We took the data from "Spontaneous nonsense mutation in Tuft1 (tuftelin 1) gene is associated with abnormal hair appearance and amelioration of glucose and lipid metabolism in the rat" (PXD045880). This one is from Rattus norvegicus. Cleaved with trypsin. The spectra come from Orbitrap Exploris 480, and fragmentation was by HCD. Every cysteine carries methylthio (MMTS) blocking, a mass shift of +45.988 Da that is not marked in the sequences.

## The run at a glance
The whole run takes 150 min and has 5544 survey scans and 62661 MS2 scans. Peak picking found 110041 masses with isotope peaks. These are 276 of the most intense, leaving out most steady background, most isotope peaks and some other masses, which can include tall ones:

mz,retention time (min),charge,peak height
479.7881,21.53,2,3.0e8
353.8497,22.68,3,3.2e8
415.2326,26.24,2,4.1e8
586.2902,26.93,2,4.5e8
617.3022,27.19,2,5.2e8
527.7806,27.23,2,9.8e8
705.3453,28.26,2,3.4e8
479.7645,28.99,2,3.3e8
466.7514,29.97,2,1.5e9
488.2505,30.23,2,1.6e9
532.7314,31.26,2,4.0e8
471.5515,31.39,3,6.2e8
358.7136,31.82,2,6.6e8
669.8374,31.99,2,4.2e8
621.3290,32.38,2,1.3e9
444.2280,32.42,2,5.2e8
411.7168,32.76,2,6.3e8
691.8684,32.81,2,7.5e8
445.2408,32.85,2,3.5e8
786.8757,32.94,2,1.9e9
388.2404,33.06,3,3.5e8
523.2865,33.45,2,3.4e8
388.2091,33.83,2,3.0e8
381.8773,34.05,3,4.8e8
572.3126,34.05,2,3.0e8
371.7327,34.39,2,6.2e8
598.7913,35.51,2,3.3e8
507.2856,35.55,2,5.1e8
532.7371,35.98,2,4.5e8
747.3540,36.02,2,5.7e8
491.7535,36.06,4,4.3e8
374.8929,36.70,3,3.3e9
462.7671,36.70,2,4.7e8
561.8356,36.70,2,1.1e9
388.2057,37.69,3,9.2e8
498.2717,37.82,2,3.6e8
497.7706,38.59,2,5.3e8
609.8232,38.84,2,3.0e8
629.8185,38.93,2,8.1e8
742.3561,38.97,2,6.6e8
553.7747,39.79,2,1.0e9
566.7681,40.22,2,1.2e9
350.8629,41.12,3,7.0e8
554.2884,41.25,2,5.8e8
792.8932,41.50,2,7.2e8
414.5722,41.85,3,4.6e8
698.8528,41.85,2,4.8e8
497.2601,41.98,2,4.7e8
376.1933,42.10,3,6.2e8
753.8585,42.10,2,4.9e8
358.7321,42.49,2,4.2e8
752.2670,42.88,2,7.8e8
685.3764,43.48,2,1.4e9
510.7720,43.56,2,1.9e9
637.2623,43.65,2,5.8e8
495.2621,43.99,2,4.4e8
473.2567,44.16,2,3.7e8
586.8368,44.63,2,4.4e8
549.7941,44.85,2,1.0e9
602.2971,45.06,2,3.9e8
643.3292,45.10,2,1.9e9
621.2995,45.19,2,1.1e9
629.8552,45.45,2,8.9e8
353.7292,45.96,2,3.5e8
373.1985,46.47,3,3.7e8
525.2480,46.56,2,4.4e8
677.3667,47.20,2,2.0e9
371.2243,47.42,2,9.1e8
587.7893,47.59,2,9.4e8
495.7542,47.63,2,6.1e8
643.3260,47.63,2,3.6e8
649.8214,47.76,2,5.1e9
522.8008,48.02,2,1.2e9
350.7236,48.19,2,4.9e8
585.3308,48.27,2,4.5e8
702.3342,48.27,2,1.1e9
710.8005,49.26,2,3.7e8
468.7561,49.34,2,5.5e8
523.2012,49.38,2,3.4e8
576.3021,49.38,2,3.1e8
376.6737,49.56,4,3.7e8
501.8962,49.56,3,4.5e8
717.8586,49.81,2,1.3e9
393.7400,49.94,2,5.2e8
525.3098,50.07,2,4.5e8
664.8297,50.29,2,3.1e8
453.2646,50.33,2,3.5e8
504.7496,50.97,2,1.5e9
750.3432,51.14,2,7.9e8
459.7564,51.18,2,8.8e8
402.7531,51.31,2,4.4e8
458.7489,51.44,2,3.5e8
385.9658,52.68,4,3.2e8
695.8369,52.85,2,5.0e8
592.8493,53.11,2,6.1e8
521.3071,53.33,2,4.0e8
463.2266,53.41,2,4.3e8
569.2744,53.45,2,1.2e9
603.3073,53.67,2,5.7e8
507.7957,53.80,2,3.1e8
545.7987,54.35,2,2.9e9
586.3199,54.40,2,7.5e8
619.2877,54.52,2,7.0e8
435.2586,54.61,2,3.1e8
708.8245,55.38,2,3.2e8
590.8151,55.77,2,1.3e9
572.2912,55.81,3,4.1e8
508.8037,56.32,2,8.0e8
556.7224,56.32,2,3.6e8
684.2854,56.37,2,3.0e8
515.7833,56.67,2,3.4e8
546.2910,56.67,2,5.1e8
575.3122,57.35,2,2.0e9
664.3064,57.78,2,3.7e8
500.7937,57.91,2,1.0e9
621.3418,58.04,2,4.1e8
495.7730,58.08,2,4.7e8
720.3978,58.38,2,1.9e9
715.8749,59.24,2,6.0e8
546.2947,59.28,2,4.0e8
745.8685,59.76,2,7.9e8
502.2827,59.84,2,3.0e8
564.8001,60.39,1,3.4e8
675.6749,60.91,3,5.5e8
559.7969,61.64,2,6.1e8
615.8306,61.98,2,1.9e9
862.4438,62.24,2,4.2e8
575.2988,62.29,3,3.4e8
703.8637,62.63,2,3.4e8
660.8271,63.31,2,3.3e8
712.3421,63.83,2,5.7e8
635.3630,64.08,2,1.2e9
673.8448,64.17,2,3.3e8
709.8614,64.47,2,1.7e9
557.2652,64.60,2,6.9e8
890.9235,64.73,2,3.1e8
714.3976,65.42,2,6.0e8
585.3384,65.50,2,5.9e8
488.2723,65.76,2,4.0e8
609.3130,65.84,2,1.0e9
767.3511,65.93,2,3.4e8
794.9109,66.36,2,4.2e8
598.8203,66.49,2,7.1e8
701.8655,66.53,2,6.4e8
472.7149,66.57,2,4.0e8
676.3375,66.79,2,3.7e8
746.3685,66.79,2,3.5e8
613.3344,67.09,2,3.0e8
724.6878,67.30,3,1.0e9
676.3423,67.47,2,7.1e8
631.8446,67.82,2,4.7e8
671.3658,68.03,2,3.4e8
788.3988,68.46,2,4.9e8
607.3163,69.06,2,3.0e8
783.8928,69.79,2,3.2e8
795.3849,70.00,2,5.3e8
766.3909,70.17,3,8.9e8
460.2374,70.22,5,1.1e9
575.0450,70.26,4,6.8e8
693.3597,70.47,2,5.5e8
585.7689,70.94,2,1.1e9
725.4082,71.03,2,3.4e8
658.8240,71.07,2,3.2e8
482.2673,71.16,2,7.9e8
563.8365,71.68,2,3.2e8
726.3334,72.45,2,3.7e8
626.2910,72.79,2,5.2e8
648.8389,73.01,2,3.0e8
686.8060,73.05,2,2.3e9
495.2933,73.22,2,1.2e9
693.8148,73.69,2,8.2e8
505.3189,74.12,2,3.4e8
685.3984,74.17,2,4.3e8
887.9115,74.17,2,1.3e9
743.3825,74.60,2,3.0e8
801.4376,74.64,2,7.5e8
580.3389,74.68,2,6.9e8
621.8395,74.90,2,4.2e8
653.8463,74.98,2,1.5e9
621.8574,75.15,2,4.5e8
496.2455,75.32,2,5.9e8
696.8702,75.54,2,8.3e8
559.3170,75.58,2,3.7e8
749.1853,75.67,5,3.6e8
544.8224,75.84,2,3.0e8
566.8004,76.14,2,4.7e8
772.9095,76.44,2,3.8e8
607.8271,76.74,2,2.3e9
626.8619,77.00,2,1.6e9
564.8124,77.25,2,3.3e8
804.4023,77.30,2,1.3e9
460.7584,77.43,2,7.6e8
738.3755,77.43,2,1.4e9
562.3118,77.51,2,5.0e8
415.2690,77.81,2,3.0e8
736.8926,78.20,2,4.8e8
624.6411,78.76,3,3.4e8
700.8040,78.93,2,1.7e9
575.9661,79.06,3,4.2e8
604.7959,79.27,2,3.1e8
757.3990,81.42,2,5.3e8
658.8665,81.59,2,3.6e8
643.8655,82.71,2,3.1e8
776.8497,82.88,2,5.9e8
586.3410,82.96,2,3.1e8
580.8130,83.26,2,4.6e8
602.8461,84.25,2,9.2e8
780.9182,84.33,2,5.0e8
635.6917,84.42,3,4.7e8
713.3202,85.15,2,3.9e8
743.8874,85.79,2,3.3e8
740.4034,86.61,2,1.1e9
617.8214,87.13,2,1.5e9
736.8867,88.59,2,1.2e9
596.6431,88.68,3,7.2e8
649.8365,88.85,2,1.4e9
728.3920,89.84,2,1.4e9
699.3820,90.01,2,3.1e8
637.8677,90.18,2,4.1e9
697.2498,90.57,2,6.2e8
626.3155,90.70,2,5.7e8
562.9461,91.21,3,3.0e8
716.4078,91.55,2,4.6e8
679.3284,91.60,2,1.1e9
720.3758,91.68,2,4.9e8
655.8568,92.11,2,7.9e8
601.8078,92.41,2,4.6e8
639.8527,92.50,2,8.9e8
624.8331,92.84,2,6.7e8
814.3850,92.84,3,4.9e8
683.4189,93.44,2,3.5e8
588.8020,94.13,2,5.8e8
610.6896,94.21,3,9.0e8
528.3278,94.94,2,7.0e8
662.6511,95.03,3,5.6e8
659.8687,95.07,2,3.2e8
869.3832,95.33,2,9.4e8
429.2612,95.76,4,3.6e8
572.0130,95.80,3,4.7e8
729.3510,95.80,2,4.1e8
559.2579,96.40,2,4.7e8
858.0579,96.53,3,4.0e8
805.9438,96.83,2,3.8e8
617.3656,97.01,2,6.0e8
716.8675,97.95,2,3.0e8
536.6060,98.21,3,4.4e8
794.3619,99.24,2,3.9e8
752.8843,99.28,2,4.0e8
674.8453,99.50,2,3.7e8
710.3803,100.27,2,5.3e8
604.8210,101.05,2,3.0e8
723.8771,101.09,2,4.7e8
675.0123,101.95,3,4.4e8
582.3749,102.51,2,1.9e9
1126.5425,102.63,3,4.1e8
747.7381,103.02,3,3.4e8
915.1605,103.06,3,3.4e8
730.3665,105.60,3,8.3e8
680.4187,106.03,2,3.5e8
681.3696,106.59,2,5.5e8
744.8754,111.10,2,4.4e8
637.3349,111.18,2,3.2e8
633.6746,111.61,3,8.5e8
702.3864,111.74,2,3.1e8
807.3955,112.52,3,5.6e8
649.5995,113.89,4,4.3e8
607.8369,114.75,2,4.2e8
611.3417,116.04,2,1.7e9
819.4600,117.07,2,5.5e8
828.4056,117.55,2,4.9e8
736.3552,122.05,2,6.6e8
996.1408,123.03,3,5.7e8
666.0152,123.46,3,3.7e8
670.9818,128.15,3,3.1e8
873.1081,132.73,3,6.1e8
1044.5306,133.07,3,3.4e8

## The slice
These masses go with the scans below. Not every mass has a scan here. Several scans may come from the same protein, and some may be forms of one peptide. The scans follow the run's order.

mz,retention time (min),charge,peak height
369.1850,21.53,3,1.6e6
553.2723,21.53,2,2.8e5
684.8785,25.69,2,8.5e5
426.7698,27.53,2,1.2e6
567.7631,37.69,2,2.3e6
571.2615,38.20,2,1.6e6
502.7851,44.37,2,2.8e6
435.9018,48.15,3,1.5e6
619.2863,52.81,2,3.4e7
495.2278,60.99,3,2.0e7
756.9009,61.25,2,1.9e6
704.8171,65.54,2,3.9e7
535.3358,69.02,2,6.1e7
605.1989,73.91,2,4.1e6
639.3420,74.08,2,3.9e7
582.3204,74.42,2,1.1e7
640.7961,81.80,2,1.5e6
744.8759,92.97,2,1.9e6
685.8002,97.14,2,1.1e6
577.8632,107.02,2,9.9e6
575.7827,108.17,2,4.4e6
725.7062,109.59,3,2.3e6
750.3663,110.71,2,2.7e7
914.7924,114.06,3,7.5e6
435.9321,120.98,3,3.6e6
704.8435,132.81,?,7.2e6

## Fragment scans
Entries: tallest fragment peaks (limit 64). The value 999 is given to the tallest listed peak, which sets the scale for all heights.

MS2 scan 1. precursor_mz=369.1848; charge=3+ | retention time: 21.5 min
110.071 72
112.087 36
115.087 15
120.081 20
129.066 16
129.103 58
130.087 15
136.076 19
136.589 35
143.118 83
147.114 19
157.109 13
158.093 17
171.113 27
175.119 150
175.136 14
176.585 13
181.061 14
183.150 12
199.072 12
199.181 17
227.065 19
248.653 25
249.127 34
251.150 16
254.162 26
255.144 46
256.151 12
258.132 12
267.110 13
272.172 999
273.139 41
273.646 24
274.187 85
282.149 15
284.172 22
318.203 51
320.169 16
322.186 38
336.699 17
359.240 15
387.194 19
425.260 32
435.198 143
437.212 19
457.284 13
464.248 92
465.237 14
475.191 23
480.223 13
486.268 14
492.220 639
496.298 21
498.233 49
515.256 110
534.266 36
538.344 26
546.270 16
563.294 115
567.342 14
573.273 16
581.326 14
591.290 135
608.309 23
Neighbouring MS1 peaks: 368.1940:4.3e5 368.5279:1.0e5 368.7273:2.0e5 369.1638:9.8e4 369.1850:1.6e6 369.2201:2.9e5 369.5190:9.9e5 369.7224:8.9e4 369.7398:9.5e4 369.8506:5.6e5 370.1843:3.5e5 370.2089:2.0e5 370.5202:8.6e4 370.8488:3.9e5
Plausible peptides:
#1 RYDGVQDPR (very high)
From: Membrane-associated progesterone receptor component 1 (Pgrmc1, P70580)
Labelled peaks: 175.119 -> y1+, 272.172 -> y2+, 136.589 -> y2++, 387.194 -> y3+, 515.256 -> y4+, 258.132 -> y4++, 320.169 -> b2+, 435.198 -> b3+, 492.220 -> b4+, 591.290 -> b5+, 157.109 -> y1-H2O+, 158.093 -> y1-NH3+, 254.162 -> y2-H2O+, 255.144 -> y2-NH3+, 498.233 -> y4-NH3+, 249.127 -> y4-H2O++, 475.191 -> b4-NH3+, 573.273 -> b5-H2O+, 563.294 -> a5+, 112.087 -> Imm-R-NH3, 136.076 -> Imm-Y

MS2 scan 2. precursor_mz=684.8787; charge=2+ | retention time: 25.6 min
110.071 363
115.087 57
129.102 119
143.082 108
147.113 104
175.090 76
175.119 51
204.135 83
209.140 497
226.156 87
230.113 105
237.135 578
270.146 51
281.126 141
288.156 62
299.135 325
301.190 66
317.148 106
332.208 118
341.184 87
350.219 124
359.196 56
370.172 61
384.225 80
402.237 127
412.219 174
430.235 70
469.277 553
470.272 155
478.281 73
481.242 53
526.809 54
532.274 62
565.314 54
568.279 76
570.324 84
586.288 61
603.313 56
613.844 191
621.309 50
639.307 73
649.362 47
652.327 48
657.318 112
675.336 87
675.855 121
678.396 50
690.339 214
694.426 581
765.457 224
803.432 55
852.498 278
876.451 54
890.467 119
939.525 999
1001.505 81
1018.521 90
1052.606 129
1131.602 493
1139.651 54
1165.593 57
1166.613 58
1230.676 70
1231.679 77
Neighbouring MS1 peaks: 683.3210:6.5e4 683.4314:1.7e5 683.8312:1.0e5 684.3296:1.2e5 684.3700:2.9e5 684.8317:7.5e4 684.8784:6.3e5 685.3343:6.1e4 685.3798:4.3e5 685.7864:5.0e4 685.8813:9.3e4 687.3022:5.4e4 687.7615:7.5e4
Plausible peptides:
#1 AASSISSAPKPPAGK (very high)
From: Microtubule-associated protein (Map4, A0A8I6ART8)
Labelled peaks: 147.113 -> y1+, 204.135 -> y2+, 469.277 -> y5+, 694.426 -> y7+, 765.457 -> y8+, 852.498 -> y9+, 939.525 -> y10+, 470.272 -> y10++, 1052.606 -> y11+, 526.809 -> y11++, 1139.651 -> y12+, 570.324 -> y12++, 613.844 -> y13++, 649.362 -> y14++, 143.082 -> b2+, 230.113 -> b3+, 317.148 -> b4+, 430.235 -> b5+, 675.336 -> b8+, 129.102 -> y1-H2O+, 299.135 -> b4-H2O+, 412.219 -> b5-H2O+, 586.288 -> b7-H2O+, 657.318 -> b8-H2O+, 603.313 -> b14-NH3++, 115.087 -> a2+, 402.237 -> a5+, 226.156 -> internal-PK, 270.146 -> internal-SSI-H2O, 288.156 -> internal-SSI, 359.196 -> internal-ASSI, 384.225 -> internal-SAPK

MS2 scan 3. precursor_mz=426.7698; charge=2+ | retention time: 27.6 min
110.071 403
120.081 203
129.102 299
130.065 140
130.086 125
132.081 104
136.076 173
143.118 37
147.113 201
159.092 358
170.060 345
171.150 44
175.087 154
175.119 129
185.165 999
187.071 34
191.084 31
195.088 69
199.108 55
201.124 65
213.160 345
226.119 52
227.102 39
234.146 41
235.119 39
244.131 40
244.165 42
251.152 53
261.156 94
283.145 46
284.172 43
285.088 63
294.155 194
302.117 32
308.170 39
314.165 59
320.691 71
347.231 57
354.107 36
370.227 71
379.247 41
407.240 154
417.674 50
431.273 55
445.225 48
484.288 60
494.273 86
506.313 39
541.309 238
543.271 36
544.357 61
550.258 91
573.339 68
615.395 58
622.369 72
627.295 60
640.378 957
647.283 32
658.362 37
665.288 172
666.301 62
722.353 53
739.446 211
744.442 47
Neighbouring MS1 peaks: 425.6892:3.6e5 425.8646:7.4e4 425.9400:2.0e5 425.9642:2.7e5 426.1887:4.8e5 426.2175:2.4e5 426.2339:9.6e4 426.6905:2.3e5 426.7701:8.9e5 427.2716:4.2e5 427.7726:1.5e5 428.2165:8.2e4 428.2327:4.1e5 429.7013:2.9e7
Plausible peptides:
#1 LVVGHLSK (very high)
From: [Pyruvate dehydrogenase [acetyl-transferring]]-phosphatase 2, mitochondrial (Pdp2, O88484)
Labelled peaks: 147.113 -> y1+, 234.146 -> y2+, 347.231 -> y3+, 484.288 -> y4+, 541.309 -> y5+, 640.378 -> y6+, 320.691 -> y6++, 739.446 -> y7+, 370.227 -> y7++, 213.160 -> b2+, 506.313 -> b5+, 129.102 -> y1-H2O+, 130.086 -> y1-NH3+, 622.369 -> y6-H2O+, 185.165 -> a2+, 195.088 -> internal-GH, 201.124 -> internal-LS, 251.152 -> internal-HL, 294.155 -> internal-VGH, 308.170 -> internal-GHL, 407.240 -> internal-VGHL, 110.071 -> Imm-H

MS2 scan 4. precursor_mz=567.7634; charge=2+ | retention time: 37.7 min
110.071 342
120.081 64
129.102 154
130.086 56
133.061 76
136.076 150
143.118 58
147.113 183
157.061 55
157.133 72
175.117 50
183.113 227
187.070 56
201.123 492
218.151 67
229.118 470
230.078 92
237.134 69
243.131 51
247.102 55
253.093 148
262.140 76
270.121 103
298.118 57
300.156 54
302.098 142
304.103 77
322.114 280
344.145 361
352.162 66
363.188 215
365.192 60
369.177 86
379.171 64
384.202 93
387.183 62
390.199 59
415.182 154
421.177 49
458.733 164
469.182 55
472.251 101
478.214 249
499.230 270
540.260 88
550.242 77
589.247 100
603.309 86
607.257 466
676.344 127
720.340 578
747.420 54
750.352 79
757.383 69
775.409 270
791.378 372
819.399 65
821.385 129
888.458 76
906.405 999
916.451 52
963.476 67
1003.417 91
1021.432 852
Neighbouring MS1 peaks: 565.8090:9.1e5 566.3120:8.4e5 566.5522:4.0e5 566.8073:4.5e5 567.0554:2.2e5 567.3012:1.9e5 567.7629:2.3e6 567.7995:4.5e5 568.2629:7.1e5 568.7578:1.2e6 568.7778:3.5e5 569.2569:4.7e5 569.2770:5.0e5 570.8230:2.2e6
Plausible peptides:
#1 LDDALEDTDK (very high)
From: Cd99 protein (Cd99, B4F7A5)
Labelled peaks: 147.113 -> y1+, 262.140 -> y2+, 363.188 -> y3+, 478.214 -> y4+, 607.257 -> y5+, 720.340 -> y6+, 791.378 -> y7+, 906.405 -> y8+, 1021.432 -> y9+, 229.118 -> b2+, 344.145 -> b3+, 415.182 -> b4+, 129.102 -> y1-H2O+, 130.086 -> y1-NH3+, 589.247 -> y5-H2O+, 352.162 -> y6-NH3++, 387.183 -> y7-H2O++, 1003.417 -> y9-H2O+, 201.123 -> a2+, 187.070 -> internal-DA, 300.156 -> internal-DAL, 302.098 -> internal-DDA

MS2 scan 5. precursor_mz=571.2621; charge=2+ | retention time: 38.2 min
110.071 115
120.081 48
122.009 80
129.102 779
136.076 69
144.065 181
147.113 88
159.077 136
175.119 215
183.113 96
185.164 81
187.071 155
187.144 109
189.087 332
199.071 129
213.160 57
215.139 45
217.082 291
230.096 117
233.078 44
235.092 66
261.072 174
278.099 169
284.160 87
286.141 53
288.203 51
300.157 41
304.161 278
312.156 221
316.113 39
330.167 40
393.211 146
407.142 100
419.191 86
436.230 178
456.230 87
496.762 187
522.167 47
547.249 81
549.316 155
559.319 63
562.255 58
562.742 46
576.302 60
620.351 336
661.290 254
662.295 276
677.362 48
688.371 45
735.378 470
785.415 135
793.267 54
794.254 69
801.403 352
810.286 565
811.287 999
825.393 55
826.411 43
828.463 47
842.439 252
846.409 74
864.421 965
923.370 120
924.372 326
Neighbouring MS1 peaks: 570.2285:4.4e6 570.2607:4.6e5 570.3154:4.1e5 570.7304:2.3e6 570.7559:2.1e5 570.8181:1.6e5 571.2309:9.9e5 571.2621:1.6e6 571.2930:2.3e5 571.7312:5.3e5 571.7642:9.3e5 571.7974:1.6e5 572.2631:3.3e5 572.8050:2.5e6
Plausible peptides:
#1 CKEDAIFNR (very high)
From: Sulfotransferase 1E1 (Sult1e1, P52844)
Labelled peaks: 175.119 -> y1+, 436.230 -> y3+, 549.316 -> y4+, 620.351 -> y5+, 735.378 -> y6+, 864.421 -> y7+, 496.762 -> y8++, 278.099 -> b2+, 407.142 -> b3+, 522.167 -> b4+, 846.409 -> y7-H2O+, 261.072 -> b2-NH3+, 122.009 -> a1+, 562.255 -> precursor-H2O++, 562.742 -> precursor-NH3++, 300.157 -> internal-DAI, 316.113 -> internal-EDA, 120.081 -> Imm-F
Probably mixed in: DTICNQDER [z=2] - 217.082 -> b2+, 304.161 -> y2+, 330.167 -> b3+, 419.191 -> y3+, 547.249 -> y4+, 661.290 -> y5+, 810.286 -> y6+, 923.370 -> y7+

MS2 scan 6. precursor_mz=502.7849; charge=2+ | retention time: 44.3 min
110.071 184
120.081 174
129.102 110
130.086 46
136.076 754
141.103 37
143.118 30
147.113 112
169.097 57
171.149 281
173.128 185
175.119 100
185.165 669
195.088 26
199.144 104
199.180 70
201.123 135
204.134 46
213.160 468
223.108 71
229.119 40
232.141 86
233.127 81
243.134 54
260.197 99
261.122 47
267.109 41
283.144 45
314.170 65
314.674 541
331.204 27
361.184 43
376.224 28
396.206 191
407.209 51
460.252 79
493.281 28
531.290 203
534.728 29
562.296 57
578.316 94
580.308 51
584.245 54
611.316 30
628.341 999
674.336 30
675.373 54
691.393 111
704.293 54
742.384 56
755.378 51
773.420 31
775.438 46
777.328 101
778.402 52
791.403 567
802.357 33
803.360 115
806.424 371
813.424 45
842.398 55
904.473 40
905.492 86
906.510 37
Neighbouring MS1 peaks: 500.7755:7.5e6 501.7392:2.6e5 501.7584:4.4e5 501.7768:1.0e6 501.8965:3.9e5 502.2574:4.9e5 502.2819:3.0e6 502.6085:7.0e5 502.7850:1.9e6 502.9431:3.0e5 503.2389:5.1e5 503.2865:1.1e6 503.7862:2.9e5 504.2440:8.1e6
Plausible peptides:
#1 VVDLGSSSLK (high)
From: Ras-related protein Rab-17 (Rab17, A0A9K3Y7P9)
Labelled peaks: 147.113 -> y1+, 260.197 -> y2+, 578.316 -> y6+, 691.393 -> y7+, 806.424 -> y8+, 905.492 -> y9+, 199.144 -> b2+, 314.170 -> b3+, 129.102 -> y1-H2O+, 130.086 -> y1-NH3+, 171.149 -> a2+
Probably mixed in: VIYPAVEGR [z=2] - 175.119 -> y1+, 213.160 -> b2+, 232.141 -> y2+, 361.184 -> y3+, 376.224 -> b3+, 460.252 -> y4+, 531.290 -> y5+, 628.341 -> y6+, 791.403 -> y7+

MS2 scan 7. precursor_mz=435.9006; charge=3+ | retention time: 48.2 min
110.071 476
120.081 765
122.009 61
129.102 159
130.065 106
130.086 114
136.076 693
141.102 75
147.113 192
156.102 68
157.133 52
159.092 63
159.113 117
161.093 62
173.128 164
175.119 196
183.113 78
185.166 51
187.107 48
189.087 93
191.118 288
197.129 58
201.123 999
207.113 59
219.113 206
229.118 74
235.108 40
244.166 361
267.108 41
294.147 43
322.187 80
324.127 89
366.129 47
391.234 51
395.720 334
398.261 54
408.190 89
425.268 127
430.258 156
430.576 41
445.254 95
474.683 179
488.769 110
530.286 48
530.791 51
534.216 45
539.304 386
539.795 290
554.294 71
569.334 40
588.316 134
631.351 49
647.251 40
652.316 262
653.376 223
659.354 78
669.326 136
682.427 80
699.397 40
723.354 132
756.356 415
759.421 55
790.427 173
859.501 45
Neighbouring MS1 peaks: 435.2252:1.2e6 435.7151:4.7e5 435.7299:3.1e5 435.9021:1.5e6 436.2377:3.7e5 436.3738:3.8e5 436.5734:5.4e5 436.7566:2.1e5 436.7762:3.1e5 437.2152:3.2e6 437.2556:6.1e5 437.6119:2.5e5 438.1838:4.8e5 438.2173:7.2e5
Plausible peptides:
#1 DITSVHLDHLR (very high)
From: [Pyruvate dehydrogenase [acetyl-transferring]]-phosphatase 2, mitochondrial (Pdp2, O88484)
Labelled peaks: 175.119 -> y1+, 425.268 -> y3+, 653.376 -> y5+, 790.427 -> y6+, 395.720 -> y6++, 445.254 -> y7++, 488.769 -> y8++, 229.118 -> b2+, 530.286 -> y9-H2O++, 201.123 -> a2+, 110.071 -> Imm-H, 530.791 -> y9-H2O++ isotope

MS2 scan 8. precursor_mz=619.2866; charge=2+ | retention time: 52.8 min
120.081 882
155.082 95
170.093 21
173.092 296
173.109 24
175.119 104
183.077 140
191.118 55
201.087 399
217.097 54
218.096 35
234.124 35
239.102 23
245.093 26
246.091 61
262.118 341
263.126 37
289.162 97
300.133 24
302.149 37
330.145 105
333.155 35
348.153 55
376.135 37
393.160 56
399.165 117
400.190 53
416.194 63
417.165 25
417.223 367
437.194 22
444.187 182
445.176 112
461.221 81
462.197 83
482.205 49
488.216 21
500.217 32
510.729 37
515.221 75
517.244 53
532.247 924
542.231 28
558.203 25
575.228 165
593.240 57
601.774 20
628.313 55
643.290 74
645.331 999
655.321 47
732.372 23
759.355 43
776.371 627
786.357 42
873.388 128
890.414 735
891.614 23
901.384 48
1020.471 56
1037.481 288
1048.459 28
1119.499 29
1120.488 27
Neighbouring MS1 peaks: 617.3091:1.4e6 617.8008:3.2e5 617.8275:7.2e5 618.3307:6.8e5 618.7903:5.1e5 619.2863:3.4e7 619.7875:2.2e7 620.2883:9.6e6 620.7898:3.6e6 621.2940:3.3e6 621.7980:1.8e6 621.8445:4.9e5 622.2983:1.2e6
Plausible peptides:
#1 EAFNMIDQNR (very high)
From: Myosin regulatory light polypeptide 9 (Myl9, Q64122) (or a close relative)
Labelled peaks: 175.119 -> y1+, 289.162 -> y2+, 417.223 -> y3+, 532.247 -> y4+, 645.331 -> y5+, 776.371 -> y6+, 890.414 -> y7+, 1037.481 -> y8+, 201.087 -> b2+, 348.153 -> b3+, 462.197 -> b4+, 593.240 -> b5+, 400.190 -> y3-NH3+, 515.221 -> y4-NH3+, 873.388 -> y7-NH3+, 437.194 -> y7-NH3++, 510.729 -> y8-NH3++, 183.077 -> b2-H2O+, 330.145 -> b3-H2O+, 444.187 -> b4-H2O+, 445.176 -> b4-NH3+, 575.228 -> b5-H2O+, 173.092 -> a2+, 218.096 -> internal-NM-CO, 234.124 -> internal-FN-CO, 246.091 -> internal-NM, 262.118 -> internal-FN, 333.155 -> internal-AFN, 393.160 -> internal-FNM, 488.216 -> internal-MIDQ, 120.081 -> Imm-F

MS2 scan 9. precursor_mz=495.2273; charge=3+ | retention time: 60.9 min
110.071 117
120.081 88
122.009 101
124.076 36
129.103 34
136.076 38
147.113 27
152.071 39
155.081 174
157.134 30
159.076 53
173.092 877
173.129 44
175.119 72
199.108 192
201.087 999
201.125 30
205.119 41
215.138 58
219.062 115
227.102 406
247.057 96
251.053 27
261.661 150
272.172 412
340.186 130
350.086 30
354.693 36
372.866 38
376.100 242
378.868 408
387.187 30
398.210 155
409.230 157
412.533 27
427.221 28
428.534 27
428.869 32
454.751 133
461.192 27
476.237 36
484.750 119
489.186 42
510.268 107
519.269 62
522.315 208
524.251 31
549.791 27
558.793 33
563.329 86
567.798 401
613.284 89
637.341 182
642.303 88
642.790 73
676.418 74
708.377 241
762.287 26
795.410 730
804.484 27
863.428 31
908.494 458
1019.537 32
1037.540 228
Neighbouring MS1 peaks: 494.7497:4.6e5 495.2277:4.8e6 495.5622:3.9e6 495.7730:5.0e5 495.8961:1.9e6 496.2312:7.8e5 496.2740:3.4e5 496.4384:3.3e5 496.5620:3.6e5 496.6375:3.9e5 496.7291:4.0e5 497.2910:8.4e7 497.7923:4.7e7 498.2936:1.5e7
Plausible peptides:
#1 AECPELSADLHPR (very high)
From: Alpha-tocopherol transfer protein (Ttpa, P41034)
Labelled peaks: 175.119 -> y1+, 272.172 -> y2+, 409.230 -> y3+, 205.119 -> y3++, 522.315 -> y4+, 261.661 -> y4++, 637.341 -> y5+, 708.377 -> y6+, 354.693 -> y6++, 795.410 -> y7+, 398.210 -> y7++, 908.494 -> y8+, 454.751 -> y8++, 1037.540 -> y9+, 519.269 -> y9++, 567.798 -> y10++, 378.868 -> y10+++, 642.303 -> y11++, 428.534 -> y11+++, 201.087 -> b2+, 350.086 -> b3+, 510.268 -> y9-H2O++, 558.793 -> y10-H2O++, 173.092 -> a2+, 159.076 -> internal-SA, 173.129 -> internal-LS-CO, 199.108 -> internal-PE-CO, 201.125 -> internal-LS, 219.062 -> internal-CP-CO, 227.102 -> internal-PE, 247.057 -> internal-CP, 340.186 -> internal-PEL, 376.100 -> internal-ECP, 387.187 -> internal-LSAD, 427.221 -> internal-PELS, 489.186 -> internal-CPEL, 613.284 -> internal-PELSAD, 110.071 -> Imm-H, 428.869 -> y11+++ isotope

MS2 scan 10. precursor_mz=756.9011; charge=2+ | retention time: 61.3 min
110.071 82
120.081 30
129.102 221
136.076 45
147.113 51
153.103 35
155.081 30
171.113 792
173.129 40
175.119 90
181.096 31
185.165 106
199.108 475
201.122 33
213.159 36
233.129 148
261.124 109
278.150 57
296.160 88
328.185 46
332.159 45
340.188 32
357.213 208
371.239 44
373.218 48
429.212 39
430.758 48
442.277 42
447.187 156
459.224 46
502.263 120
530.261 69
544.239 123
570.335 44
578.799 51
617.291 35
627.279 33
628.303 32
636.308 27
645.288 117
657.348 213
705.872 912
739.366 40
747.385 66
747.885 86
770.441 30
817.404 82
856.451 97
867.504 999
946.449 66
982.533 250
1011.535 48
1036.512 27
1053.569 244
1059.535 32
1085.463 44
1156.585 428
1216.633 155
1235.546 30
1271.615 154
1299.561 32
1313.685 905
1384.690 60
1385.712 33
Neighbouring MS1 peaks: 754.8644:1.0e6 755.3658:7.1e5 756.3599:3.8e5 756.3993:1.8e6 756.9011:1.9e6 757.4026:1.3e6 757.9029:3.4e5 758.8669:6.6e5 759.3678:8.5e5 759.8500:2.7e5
Plausible peptides:
#1 KLDPLESLDEPTR (very high)
From: Zinc finger ZZ-type and EF-hand domain containing 1 (Zzef1, D3ZG78)
Labelled peaks: 175.119 -> y1+, 373.218 -> y3+, 502.263 -> y4+, 617.291 -> y5+, 817.404 -> y7+, 946.449 -> y8+, 1059.535 -> y9+, 530.261 -> y9++, 1156.585 -> y10+, 578.799 -> y10++, 1271.615 -> y11+, 636.308 -> y11++, 1384.690 -> y12+, 357.213 -> b3+, 1011.535 -> b9+, 340.188 -> b3-NH3+, 747.885 -> precursor-H2O++
Probably mixed in: TPPYADPSLQAPVR [z=2] - 199.108 -> b2+, 296.160 -> b3+, 371.239 -> y3+, 442.277 -> y4+, 459.224 -> b4+, 570.335 -> y5+, 645.288 -> b6+, 867.504 -> y8+, 982.533 -> y9+, 1053.569 -> y10+, 1216.633 -> y11+, 1313.685 -> y12+

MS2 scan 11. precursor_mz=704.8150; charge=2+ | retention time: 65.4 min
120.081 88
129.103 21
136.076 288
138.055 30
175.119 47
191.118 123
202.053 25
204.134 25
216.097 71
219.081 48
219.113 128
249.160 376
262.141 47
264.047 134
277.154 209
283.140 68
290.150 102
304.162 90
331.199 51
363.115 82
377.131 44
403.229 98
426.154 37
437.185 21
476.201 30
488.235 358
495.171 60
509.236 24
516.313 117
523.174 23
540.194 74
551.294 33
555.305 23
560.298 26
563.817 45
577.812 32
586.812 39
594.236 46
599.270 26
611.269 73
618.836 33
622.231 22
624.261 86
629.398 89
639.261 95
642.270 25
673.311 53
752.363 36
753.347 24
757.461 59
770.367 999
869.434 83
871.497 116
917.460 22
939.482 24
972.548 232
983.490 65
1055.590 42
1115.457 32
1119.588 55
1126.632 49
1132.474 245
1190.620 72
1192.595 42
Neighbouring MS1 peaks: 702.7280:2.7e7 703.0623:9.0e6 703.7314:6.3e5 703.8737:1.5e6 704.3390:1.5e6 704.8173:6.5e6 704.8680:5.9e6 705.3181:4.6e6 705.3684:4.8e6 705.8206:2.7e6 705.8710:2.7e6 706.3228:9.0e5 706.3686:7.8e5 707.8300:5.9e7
Plausible peptides:
#1 YLCNVPGQPEDK (very high)
From: Long-chain fatty acid transport protein 5 (Slc27a5, Q9ES38)
Labelled peaks: 262.141 -> y2+, 488.235 -> y4+, 673.311 -> y6+, 770.367 -> y7+, 869.434 -> y8+, 1132.474 -> y10+, 277.154 -> b2+, 426.154 -> b3+, 540.194 -> b4+, 639.261 -> b5+, 129.103 -> y1-H2O+, 599.270 -> y5-NH3+, 752.363 -> y7-H2O+, 753.347 -> y7-NH3+, 1115.457 -> y10-NH3+, 622.231 -> b5-NH3+, 249.160 -> a2+, 611.269 -> a5+, 264.047 -> internal-CN, 283.140 -> internal-PGQ, 363.115 -> internal-CNV, 377.131 -> internal-LCN, 476.201 -> internal-LCNV, 509.236 -> internal-PGQPE, 624.261 -> internal-PGQPED, 136.076 -> Imm-Y
Probably mixed in: AFAM[+15.9949]TNQILVER [z=2] - 175.119 -> y1+, 219.113 -> b2+, 290.150 -> b3+, 304.162 -> y2+, 403.229 -> y3+, 437.185 -> b4+, 516.313 -> y4+, 629.398 -> y5+, 757.461 -> y6+, 871.497 -> y7+, 972.548 -> y8+, 1119.588 -> y9+, 1190.620 -> y10+

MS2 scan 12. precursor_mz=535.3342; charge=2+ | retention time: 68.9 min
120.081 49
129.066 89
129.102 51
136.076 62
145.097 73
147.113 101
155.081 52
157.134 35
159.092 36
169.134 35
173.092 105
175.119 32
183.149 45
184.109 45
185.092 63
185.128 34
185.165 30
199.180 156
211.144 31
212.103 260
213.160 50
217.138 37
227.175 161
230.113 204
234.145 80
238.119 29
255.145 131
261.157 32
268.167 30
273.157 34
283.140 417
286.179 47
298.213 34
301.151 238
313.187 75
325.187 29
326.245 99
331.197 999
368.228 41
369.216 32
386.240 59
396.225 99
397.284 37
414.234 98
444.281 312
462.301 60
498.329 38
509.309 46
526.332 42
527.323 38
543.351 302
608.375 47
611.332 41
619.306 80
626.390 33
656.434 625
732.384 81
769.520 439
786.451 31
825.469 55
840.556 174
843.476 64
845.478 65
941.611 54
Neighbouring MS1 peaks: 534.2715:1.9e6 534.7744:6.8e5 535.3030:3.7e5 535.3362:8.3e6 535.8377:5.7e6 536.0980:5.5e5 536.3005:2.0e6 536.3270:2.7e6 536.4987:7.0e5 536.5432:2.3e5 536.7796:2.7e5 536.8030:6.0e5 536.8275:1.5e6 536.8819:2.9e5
Plausible peptides:
#1 GATAILVLPSK (very high)
From: Long-chain fatty acid transport protein 5 (Slc27a5, Q9ES38)
Labelled peaks: 147.113 -> y1+, 234.145 -> y2+, 331.197 -> y3+, 444.281 -> y4+, 543.351 -> y5+, 656.434 -> y6+, 769.520 -> y7+, 840.556 -> y8+, 941.611 -> y9+, 129.066 -> b2+, 230.113 -> b3+, 301.151 -> b4+, 414.234 -> b5+, 527.323 -> b6+, 626.390 -> b7+, 129.102 -> y1-H2O+, 313.187 -> y3-H2O+, 462.301 -> y9-H2O++, 212.103 -> b3-H2O+, 283.140 -> b4-H2O+, 396.225 -> b5-H2O+, 509.309 -> b6-H2O+, 608.375 -> b7-H2O+, 273.157 -> a4+, 386.240 -> a5+, 526.332 -> precursor-H2O++, 145.097 -> internal-AT-CO, 155.081 -> internal-AT-H2O, 157.134 -> internal-AI-CO, 173.092 -> internal-AT, 183.149 -> internal-LP-CO, 185.092 -> internal-PS, 185.128 -> internal-AI, 185.165 -> internal-LV-CO, 199.180 -> internal-IL-CO, 211.144 -> internal-LP, 213.160 -> internal-LV, 227.175 -> internal-IL, 268.167 -> internal-TAI-H2O, 286.179 -> internal-TAI, 298.213 -> internal-AIL, 326.245 -> internal-ILV, 397.284 -> internal-AILV

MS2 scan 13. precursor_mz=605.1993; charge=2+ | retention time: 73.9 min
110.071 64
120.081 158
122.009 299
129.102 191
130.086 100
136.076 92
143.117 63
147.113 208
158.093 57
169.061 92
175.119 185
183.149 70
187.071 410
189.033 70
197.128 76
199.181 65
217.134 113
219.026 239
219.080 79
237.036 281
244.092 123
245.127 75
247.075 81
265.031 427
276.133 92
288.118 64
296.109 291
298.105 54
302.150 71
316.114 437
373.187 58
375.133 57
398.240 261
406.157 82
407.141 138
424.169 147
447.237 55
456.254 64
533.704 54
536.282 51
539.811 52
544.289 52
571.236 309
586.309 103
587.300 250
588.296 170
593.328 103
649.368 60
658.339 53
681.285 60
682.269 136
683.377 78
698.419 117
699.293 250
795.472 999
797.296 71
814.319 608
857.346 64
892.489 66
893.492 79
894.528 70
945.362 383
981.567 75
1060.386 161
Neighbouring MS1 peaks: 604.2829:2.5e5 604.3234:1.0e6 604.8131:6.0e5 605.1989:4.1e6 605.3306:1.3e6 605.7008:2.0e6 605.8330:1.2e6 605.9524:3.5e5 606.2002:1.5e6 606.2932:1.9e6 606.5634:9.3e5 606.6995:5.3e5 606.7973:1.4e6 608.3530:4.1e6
Plausible peptides:
#1 CDMDQFQCK (very high)
From: Prolow-density lipoprotein receptor-related protein 1 (Lrp1, G3V928)
Labelled peaks: 147.113 -> y1+, 296.109 -> y2+, 424.169 -> y3+, 571.236 -> y4+, 699.293 -> y5+, 814.319 -> y6+, 945.362 -> y7+, 1060.386 -> y8+, 265.031 -> b2+, 129.102 -> y1-H2O+, 130.086 -> y1-NH3+, 406.157 -> y3-H2O+, 407.141 -> y3-NH3+, 682.269 -> y5-NH3+, 797.296 -> y6-NH3+, 122.009 -> a1+, 237.036 -> a2+, 375.133 -> internal-MDQ, 120.081 -> Imm-F

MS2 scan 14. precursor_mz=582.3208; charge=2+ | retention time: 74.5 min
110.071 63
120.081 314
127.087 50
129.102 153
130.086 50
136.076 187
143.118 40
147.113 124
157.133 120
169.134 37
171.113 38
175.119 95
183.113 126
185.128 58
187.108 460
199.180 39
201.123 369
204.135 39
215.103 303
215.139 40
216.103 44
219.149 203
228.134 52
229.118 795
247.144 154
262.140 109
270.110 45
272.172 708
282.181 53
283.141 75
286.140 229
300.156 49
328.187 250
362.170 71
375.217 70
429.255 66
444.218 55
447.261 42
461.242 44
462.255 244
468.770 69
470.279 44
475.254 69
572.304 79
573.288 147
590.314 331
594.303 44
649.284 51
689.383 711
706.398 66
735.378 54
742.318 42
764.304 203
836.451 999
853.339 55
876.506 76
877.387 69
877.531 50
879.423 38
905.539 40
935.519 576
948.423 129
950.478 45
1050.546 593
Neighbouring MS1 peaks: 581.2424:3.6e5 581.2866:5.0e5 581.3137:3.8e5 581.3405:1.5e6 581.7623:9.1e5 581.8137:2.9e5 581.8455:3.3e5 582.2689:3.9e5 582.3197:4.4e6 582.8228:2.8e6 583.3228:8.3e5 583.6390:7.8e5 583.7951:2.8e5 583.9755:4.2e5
Plausible peptides:
#1 IDVFVQSLDK (very high)
From: O-phosphoseryl-tRNA(Sec) selenium transferase (Sepsecs, A6IJH3)
Labelled peaks: 147.113 -> y1+, 262.140 -> y2+, 462.255 -> y4+, 590.314 -> y5+, 689.383 -> y6+, 836.451 -> y7+, 935.519 -> y8+, 1050.546 -> y9+, 229.118 -> b2+, 328.187 -> b3+, 475.254 -> b4+, 129.102 -> y1-H2O+, 130.086 -> y1-NH3+, 572.304 -> y5-H2O+, 573.288 -> y5-NH3+, 201.123 -> a2+, 447.261 -> a4+, 187.108 -> internal-DV-CO, 215.103 -> internal-DV, 219.149 -> internal-VF-CO, 228.134 -> internal-VQ, 247.144 -> internal-VF, 362.170 -> internal-DVF, 461.242 -> internal-DVFV, 120.081 -> Imm-F

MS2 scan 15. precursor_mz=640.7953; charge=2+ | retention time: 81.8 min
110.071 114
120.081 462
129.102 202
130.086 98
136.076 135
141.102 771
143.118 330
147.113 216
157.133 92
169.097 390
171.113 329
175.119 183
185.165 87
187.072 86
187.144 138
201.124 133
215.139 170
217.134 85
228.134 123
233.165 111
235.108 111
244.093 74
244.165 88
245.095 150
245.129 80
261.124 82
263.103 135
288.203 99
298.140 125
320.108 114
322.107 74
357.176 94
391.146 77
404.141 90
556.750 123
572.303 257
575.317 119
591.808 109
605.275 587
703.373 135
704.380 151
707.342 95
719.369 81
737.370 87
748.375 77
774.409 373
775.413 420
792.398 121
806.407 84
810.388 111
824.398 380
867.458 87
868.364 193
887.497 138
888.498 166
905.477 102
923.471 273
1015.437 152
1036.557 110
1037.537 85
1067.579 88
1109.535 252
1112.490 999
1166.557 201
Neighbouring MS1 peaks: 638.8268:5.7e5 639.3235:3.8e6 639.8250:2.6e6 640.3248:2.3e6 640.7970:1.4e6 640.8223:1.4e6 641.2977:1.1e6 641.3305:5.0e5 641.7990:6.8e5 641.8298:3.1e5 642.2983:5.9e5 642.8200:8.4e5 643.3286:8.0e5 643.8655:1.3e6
Plausible peptides:
#1 APPFCFPEAQK (very high)
From: Endoglin (Eng, A0ABK0LGP3)
Labelled peaks: 147.113 -> y1+, 572.303 -> y5+, 719.369 -> y6+, 868.364 -> y7+, 1015.437 -> y8+, 1112.490 -> y9+, 556.750 -> y9++, 605.275 -> y10++, 169.097 -> b2+, 129.102 -> y1-H2O+, 130.086 -> y1-NH3+, 141.102 -> a2+, 298.140 -> internal-PEA, 120.081 -> Imm-F

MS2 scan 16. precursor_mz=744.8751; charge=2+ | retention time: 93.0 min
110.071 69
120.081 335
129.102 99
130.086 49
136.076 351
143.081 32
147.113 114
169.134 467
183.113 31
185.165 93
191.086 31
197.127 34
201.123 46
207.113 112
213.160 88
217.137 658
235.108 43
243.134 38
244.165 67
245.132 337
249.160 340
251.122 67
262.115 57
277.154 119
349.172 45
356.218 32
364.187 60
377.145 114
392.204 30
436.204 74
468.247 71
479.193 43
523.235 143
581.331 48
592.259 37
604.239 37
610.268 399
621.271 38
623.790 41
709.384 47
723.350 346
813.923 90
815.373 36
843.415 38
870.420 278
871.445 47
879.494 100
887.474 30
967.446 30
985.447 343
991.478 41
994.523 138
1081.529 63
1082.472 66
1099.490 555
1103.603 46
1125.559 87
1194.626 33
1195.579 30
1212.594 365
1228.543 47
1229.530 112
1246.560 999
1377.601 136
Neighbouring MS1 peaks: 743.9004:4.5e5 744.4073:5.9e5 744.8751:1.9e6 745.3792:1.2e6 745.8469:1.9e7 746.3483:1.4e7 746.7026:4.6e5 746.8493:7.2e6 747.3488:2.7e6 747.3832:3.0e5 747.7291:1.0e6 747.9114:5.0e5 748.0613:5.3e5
Plausible peptides:
#1 YLSMDGLQISSFK (very high)
From: Galectin-2 (Lgals2, Q9Z144)
Labelled peaks: 147.113 -> y1+, 468.247 -> y4+, 581.331 -> y5+, 709.384 -> y6+, 879.494 -> y8+, 994.523 -> y9+, 1125.559 -> y10+, 1212.594 -> y11+, 277.154 -> b2+, 364.187 -> b3+, 1195.579 -> b11+, 129.102 -> y1-H2O+, 130.086 -> y1-NH3+, 249.160 -> a2+, 120.081 -> Imm-F, 136.076 -> Imm-Y

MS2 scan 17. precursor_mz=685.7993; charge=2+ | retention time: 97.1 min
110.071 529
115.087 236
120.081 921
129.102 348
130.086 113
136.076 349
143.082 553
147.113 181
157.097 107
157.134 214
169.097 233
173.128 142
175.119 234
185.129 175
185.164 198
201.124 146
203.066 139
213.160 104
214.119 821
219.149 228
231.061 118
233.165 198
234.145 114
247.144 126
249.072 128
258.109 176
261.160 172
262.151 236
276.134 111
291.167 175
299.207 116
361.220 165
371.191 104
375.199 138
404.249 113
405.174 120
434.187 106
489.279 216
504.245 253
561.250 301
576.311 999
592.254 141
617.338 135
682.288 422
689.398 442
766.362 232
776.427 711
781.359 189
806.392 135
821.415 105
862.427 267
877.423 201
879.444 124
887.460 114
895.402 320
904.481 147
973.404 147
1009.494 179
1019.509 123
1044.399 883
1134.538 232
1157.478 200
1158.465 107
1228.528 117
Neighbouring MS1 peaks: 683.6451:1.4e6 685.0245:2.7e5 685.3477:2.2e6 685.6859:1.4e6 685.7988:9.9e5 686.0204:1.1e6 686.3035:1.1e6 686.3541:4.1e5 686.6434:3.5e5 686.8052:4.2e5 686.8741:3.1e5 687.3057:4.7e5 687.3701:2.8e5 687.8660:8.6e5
Plausible peptides:
#1 AAALCNVCELSGK (very high)
From: Trafficking protein particle complex subunit 11 (Trappc11, D3ZHI8)
Labelled peaks: 147.113 -> y1+, 291.167 -> y3+, 404.249 -> y4+, 682.288 -> y6+, 781.359 -> y7+, 895.402 -> y8+, 1044.399 -> y9+, 1157.478 -> y10+, 1228.528 -> y11+, 143.082 -> b2+, 214.119 -> b3+, 129.102 -> y1-H2O+, 130.086 -> y1-NH3+, 115.087 -> a2+

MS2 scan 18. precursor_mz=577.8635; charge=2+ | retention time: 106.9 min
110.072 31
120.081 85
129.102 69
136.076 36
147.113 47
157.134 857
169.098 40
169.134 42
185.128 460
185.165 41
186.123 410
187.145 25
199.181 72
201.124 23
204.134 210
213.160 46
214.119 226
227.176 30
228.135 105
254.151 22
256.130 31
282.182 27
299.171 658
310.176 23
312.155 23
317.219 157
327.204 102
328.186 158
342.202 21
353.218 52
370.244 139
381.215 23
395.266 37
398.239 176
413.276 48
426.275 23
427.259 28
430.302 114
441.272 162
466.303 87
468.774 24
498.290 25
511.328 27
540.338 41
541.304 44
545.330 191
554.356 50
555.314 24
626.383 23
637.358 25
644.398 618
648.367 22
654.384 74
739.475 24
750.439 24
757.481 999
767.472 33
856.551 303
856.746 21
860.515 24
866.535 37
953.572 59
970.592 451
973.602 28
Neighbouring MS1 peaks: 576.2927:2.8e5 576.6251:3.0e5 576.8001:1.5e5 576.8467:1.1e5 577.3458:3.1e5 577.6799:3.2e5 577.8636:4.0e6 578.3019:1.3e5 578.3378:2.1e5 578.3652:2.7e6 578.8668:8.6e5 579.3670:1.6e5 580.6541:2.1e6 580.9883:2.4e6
Plausible peptides:
#1 ALNVIVDLLGK (very high)
From: Secernin 3 (Scrn3, A0A0G2K189)
Labelled peaks: 147.113 -> y1+, 204.134 -> y2+, 317.219 -> y3+, 430.302 -> y4+, 545.330 -> y5+, 644.398 -> y6+, 757.481 -> y7+, 856.551 -> y8+, 970.592 -> y9+, 185.128 -> b2+, 299.171 -> b3+, 398.239 -> b4+, 511.328 -> b5+, 129.102 -> y1-H2O+, 186.123 -> y2-H2O+, 413.276 -> y4-NH3+, 626.383 -> y6-H2O+, 739.475 -> y7-H2O+, 953.572 -> y9-NH3+, 381.215 -> b4-NH3+, 157.134 -> a2+, 370.244 -> a4+, 185.165 -> internal-VI-CO, 199.181 -> internal-LL-CO, 213.160 -> internal-VI, 214.119 -> internal-NV, 227.176 -> internal-LL, 228.135 -> internal-LN, 327.204 -> internal-LNV, 328.186 -> internal-IVD, 342.202 -> internal-DLL, 441.272 -> internal-IVDL

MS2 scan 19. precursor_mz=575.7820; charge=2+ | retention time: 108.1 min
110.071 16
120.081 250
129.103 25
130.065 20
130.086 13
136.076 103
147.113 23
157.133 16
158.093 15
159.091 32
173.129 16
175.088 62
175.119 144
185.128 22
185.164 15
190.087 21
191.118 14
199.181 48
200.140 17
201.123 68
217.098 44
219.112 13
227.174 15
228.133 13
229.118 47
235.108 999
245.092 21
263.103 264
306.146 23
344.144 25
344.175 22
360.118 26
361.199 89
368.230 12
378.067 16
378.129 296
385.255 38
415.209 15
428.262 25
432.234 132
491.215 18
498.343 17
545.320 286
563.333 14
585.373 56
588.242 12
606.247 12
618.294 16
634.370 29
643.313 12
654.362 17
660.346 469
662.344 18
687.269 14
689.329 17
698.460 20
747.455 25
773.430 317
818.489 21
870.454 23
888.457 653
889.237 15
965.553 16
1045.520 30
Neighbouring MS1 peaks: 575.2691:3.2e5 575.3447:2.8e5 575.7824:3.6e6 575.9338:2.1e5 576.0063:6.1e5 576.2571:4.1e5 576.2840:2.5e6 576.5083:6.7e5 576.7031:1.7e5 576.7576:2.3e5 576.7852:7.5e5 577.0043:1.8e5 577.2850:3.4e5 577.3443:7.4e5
Plausible peptides:
#1 DFDLDLAWR (very high)
From: Alpha-tocopherol transfer protein (Ttpa, P41034)
Labelled peaks: 175.119 -> y1+, 361.199 -> y2+, 432.234 -> y3+, 545.320 -> y4+, 660.346 -> y5+, 773.430 -> y6+, 888.457 -> y7+, 263.103 -> b2+, 378.129 -> b3+, 491.215 -> b4+, 158.093 -> y1-NH3+, 344.175 -> y2-NH3+, 415.209 -> y3-NH3+, 870.454 -> y7-H2O+, 245.092 -> b2-H2O+, 360.118 -> b3-H2O+, 235.108 -> a2+, 201.123 -> internal-DL-CO, 229.118 -> internal-DL, 344.144 -> internal-DLD, 120.081 -> Imm-F, 159.091 -> Imm-W
Probably mixed in: LAFALAFLQR [z=2] - 185.128 -> b2+, 563.333 -> y4+, 634.370 -> y5+, 747.455 -> y6+, 818.489 -> y7+, 965.553 -> y8+

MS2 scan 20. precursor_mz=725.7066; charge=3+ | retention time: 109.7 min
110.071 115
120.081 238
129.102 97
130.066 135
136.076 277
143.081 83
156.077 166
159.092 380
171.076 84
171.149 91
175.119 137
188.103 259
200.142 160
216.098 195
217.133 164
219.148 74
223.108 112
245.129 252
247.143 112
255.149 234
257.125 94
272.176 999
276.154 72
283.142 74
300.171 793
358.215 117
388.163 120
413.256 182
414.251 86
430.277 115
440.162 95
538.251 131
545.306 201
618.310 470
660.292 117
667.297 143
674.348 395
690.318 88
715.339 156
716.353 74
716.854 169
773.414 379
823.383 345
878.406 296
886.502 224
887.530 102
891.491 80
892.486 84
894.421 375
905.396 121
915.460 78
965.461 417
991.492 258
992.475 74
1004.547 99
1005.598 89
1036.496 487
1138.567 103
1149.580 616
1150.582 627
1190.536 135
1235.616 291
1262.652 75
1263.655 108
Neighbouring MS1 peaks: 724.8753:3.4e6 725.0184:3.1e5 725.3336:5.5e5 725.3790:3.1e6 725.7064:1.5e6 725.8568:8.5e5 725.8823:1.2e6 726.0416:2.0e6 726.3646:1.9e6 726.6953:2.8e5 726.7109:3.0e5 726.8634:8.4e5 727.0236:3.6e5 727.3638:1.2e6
Plausible peptides:
#1 VVNDDFSQVADVLVEDGVVR (high)
From: Dihydropyrimidinase (Dpys, Q63150)
Labelled peaks: 175.119 -> y1+, 430.277 -> y4+, 545.306 -> y5+, 674.348 -> y6+, 773.414 -> y7+, 886.502 -> y8+, 690.318 -> b6+, 905.396 -> b8+, 1190.536 -> b11+, 413.256 -> y4-NH3+, 171.149 -> a2+, 120.081 -> Imm-F
Probably mixed in: WLLAAAGVEFDEK [z=2] - 276.154 -> y2+, 300.171 -> b2+, 538.251 -> y4+, 667.297 -> y5+, 823.383 -> y7+, 894.421 -> y8+, 965.461 -> y9+, 1036.496 -> y10+, 1149.580 -> y11+

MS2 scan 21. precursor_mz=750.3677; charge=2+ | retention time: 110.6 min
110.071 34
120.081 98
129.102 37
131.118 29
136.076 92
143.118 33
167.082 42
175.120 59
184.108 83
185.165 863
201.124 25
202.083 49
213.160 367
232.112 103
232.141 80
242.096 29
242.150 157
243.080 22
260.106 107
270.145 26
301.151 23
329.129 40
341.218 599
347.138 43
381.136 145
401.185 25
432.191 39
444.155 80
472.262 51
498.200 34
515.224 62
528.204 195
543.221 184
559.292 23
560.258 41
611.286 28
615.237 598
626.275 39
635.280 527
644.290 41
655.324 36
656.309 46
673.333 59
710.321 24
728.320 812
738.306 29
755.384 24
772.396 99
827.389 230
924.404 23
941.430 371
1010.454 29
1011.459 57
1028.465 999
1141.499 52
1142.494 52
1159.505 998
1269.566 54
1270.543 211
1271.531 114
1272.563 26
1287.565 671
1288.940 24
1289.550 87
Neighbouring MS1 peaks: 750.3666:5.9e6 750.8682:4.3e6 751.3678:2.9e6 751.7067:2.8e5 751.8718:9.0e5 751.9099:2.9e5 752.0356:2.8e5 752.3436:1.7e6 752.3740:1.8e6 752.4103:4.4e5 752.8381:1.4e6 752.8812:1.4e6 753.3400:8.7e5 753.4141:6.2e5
Plausible peptides:
#1 VIQMSNVLSFCGR (very high)
From: Long-chain fatty acid transport protein 5 (Slc27a5, Q9ES38)
Labelled peaks: 175.120 -> y1+, 232.141 -> y2+, 381.136 -> y3+, 528.204 -> y4+, 615.237 -> y5+, 728.320 -> y6+, 827.389 -> y7+, 941.430 -> y8+, 1028.465 -> y9+, 1159.505 -> y10+, 1287.565 -> y11+, 644.290 -> y11++, 213.160 -> b2+, 341.218 -> b3+, 472.262 -> b4+, 559.292 -> b5+, 673.333 -> b6+, 772.396 -> b7+, 924.404 -> y8-NH3+, 1010.454 -> y9-H2O+, 1141.499 -> y10-H2O+, 1269.566 -> y11-H2O+, 1270.543 -> y11-NH3+, 635.280 -> y11-H2O++, 655.324 -> b6-H2O+, 656.309 -> b6-NH3+, 755.384 -> b7-NH3+, 185.165 -> a2+, 201.124 -> internal-LS, 202.083 -> internal-SN, 232.112 -> internal-QM-CO, 242.150 -> internal-IQ, 260.106 -> internal-QM, 301.151 -> internal-SNV, 329.129 -> internal-QMS-H2O, 347.138 -> internal-QMS, 432.191 -> internal-MSNV, 120.081 -> Imm-F, 1142.494 -> y10-H2O+ isotope

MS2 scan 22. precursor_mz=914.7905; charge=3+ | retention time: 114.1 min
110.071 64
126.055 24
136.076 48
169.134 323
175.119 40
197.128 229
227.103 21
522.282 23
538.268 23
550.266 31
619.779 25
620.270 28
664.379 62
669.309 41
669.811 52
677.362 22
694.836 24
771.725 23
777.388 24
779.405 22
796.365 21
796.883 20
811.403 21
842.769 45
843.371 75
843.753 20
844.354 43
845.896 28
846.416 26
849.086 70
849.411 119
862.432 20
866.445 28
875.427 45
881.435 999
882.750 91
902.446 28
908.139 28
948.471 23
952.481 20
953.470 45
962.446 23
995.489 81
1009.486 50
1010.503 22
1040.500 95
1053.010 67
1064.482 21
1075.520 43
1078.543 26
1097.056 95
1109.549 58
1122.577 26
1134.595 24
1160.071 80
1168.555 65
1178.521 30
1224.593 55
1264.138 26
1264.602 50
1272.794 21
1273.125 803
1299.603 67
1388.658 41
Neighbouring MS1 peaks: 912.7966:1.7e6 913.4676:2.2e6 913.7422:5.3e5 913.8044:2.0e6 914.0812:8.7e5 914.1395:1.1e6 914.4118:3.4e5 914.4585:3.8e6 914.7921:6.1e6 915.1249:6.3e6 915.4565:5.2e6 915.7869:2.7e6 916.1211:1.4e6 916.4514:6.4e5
Plausible peptides:
#1 SEPVHPFGLAVYGEHIFWTDWVR (high)
From: Prolow-density lipoprotein receptor-related protein 1 (Lrp1, G3V928)
Labelled peaks: 175.119 -> y1+, 862.432 -> y6+, 1009.486 -> y7+, 1122.577 -> y8+, 1388.658 -> y10+, 694.836 -> y10++, 1097.056 -> y18++, 550.266 -> b5+, 1134.595 -> b11+, 796.365 -> y12-NH3++, 845.896 -> y13-NH3++, 881.435 -> y14-NH3++, 1075.520 -> b19-H2O++, 110.071 -> Imm-H, 136.076 -> Imm-Y

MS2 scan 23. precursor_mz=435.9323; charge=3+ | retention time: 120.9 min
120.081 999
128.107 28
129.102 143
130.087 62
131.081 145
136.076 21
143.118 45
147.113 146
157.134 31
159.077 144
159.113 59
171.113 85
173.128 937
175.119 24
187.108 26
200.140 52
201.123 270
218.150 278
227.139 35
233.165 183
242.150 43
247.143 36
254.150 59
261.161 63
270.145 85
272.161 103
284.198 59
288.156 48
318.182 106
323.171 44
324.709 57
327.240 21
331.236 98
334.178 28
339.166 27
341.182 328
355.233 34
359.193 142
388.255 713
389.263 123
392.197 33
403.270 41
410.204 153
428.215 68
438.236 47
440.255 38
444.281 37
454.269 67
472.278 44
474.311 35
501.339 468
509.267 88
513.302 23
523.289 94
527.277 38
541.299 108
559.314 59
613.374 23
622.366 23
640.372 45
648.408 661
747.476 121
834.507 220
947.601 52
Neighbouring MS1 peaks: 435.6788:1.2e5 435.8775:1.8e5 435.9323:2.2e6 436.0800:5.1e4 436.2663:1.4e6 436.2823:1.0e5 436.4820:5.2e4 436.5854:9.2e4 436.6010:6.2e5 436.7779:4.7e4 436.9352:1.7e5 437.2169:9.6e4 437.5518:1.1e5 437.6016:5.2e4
Plausible peptides:
#1 SISALSVFLGLAK (very high)
From: Long-chain fatty acid transport protein 5 (Slc27a5, Q9ES38)
Labelled peaks: 147.113 -> y1+, 218.150 -> y2+, 331.236 -> y3+, 388.255 -> y4+, 501.339 -> y5+, 648.408 -> y6+, 324.709 -> y6++, 747.476 -> y7+, 834.507 -> y8+, 947.601 -> y9+, 201.123 -> b2+, 288.156 -> b3+, 359.193 -> b4+, 472.278 -> b5+, 559.314 -> b6+, 129.102 -> y1-H2O+, 130.087 -> y1-NH3+, 200.140 -> y2-H2O+, 270.145 -> b3-H2O+, 341.182 -> b4-H2O+, 454.269 -> b5-H2O+, 541.299 -> b6-H2O+, 640.372 -> b7-H2O+, 173.128 -> a2+, 444.281 -> a5+, 131.081 -> internal-SA-CO, 143.118 -> internal-LG-CO, 159.077 -> internal-SA, 159.113 -> internal-SV-CO, 171.113 -> internal-LG, 187.108 -> internal-SV, 233.165 -> internal-FL-CO, 242.150 -> internal-GLA, 247.143 -> internal-VF, 254.150 -> internal-ISA-H2O, 261.161 -> internal-FL, 272.161 -> internal-ISA, 284.198 -> internal-LGL, 318.182 -> internal-FLG, 334.178 -> internal-SVF, 355.233 -> internal-LGLA, 120.081 -> Imm-F

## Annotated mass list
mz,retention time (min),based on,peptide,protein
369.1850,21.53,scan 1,RYDGVQDPR,Pgrmc1
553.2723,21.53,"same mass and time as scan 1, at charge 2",RYDGVQDPR,Pgrmc1
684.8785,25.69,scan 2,AASSISSAPKPPAGK,Map4
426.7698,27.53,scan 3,LVVGHLSK,Pdp2
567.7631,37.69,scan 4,LDDALEDTDK,Cd99
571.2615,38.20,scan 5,CKEDAIFNR,Sult1e1
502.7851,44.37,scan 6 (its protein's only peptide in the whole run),VVDLGSSSLK,Rab17 (rests on one peptide)
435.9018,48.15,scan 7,DITSVHLDHLR,Pdp2
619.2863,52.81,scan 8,EAFNMIDQNR,Myl9 (or a close relative)
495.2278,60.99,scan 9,AECPELSADLHPR,Ttpa
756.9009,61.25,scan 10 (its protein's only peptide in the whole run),KLDPLESLDEPTR,Zzef1 (rests on one peptide)
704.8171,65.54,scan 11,YLCNVPGQPEDK,Slc27a5
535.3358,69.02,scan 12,GATAILVLPSK,Slc27a5
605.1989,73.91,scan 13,CDMDQFQCK,Lrp1
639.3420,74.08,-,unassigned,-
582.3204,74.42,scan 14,IDVFVQSLDK,Sepsecs
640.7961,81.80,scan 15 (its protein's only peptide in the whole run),APPFCFPEAQK,Eng (rests on one peptide)
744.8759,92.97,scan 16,YLSMDGLQISSFK,Lgals2
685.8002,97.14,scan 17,AAALCNVCELSGK,Trappc11
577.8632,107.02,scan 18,ALNVIVDLLGK,Scrn3
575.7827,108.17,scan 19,DFDLDLAWR,Ttpa
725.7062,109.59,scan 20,VVNDDFSQVADVLVEDGVVR,Dpys
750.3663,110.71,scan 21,VIQMSNVLSFCGR,Slc27a5
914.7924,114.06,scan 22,SEPVHPFGLAVYGEHIFWTDWVR,Lrp1
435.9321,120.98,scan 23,SISALSVFLGLAK,Slc27a5
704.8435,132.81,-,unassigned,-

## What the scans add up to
- Scans 3 and 7: 2 peptides of [Pyruvate dehydrogenase [acetyl-transferring]]-phosphatase 2, mitochondrial (Pdp2, O88484). These scans cover residues 201-211 and 427-434 of its 530 residues.
- Scans 9 and 19: 2 peptides of Alpha-tocopherol transfer protein (Ttpa, P41034). These scans cover residues 60-68 and 78-90 of its 278 residues.
- Scans 11, 12, 21 and 23: 4 peptides of Long-chain fatty acid transport protein 5 (Slc27a5, Q9ES38). These scans cover residues 173-196, 312-324 and 388-399 of its 690 residues.
- Scans 13 and 22: 2 peptides of Prolow-density lipoprotein receptor-related protein 1 (Lrp1, G3V928). These scans cover residues 2418-2440 and 3614-3622 of its 4545 residues.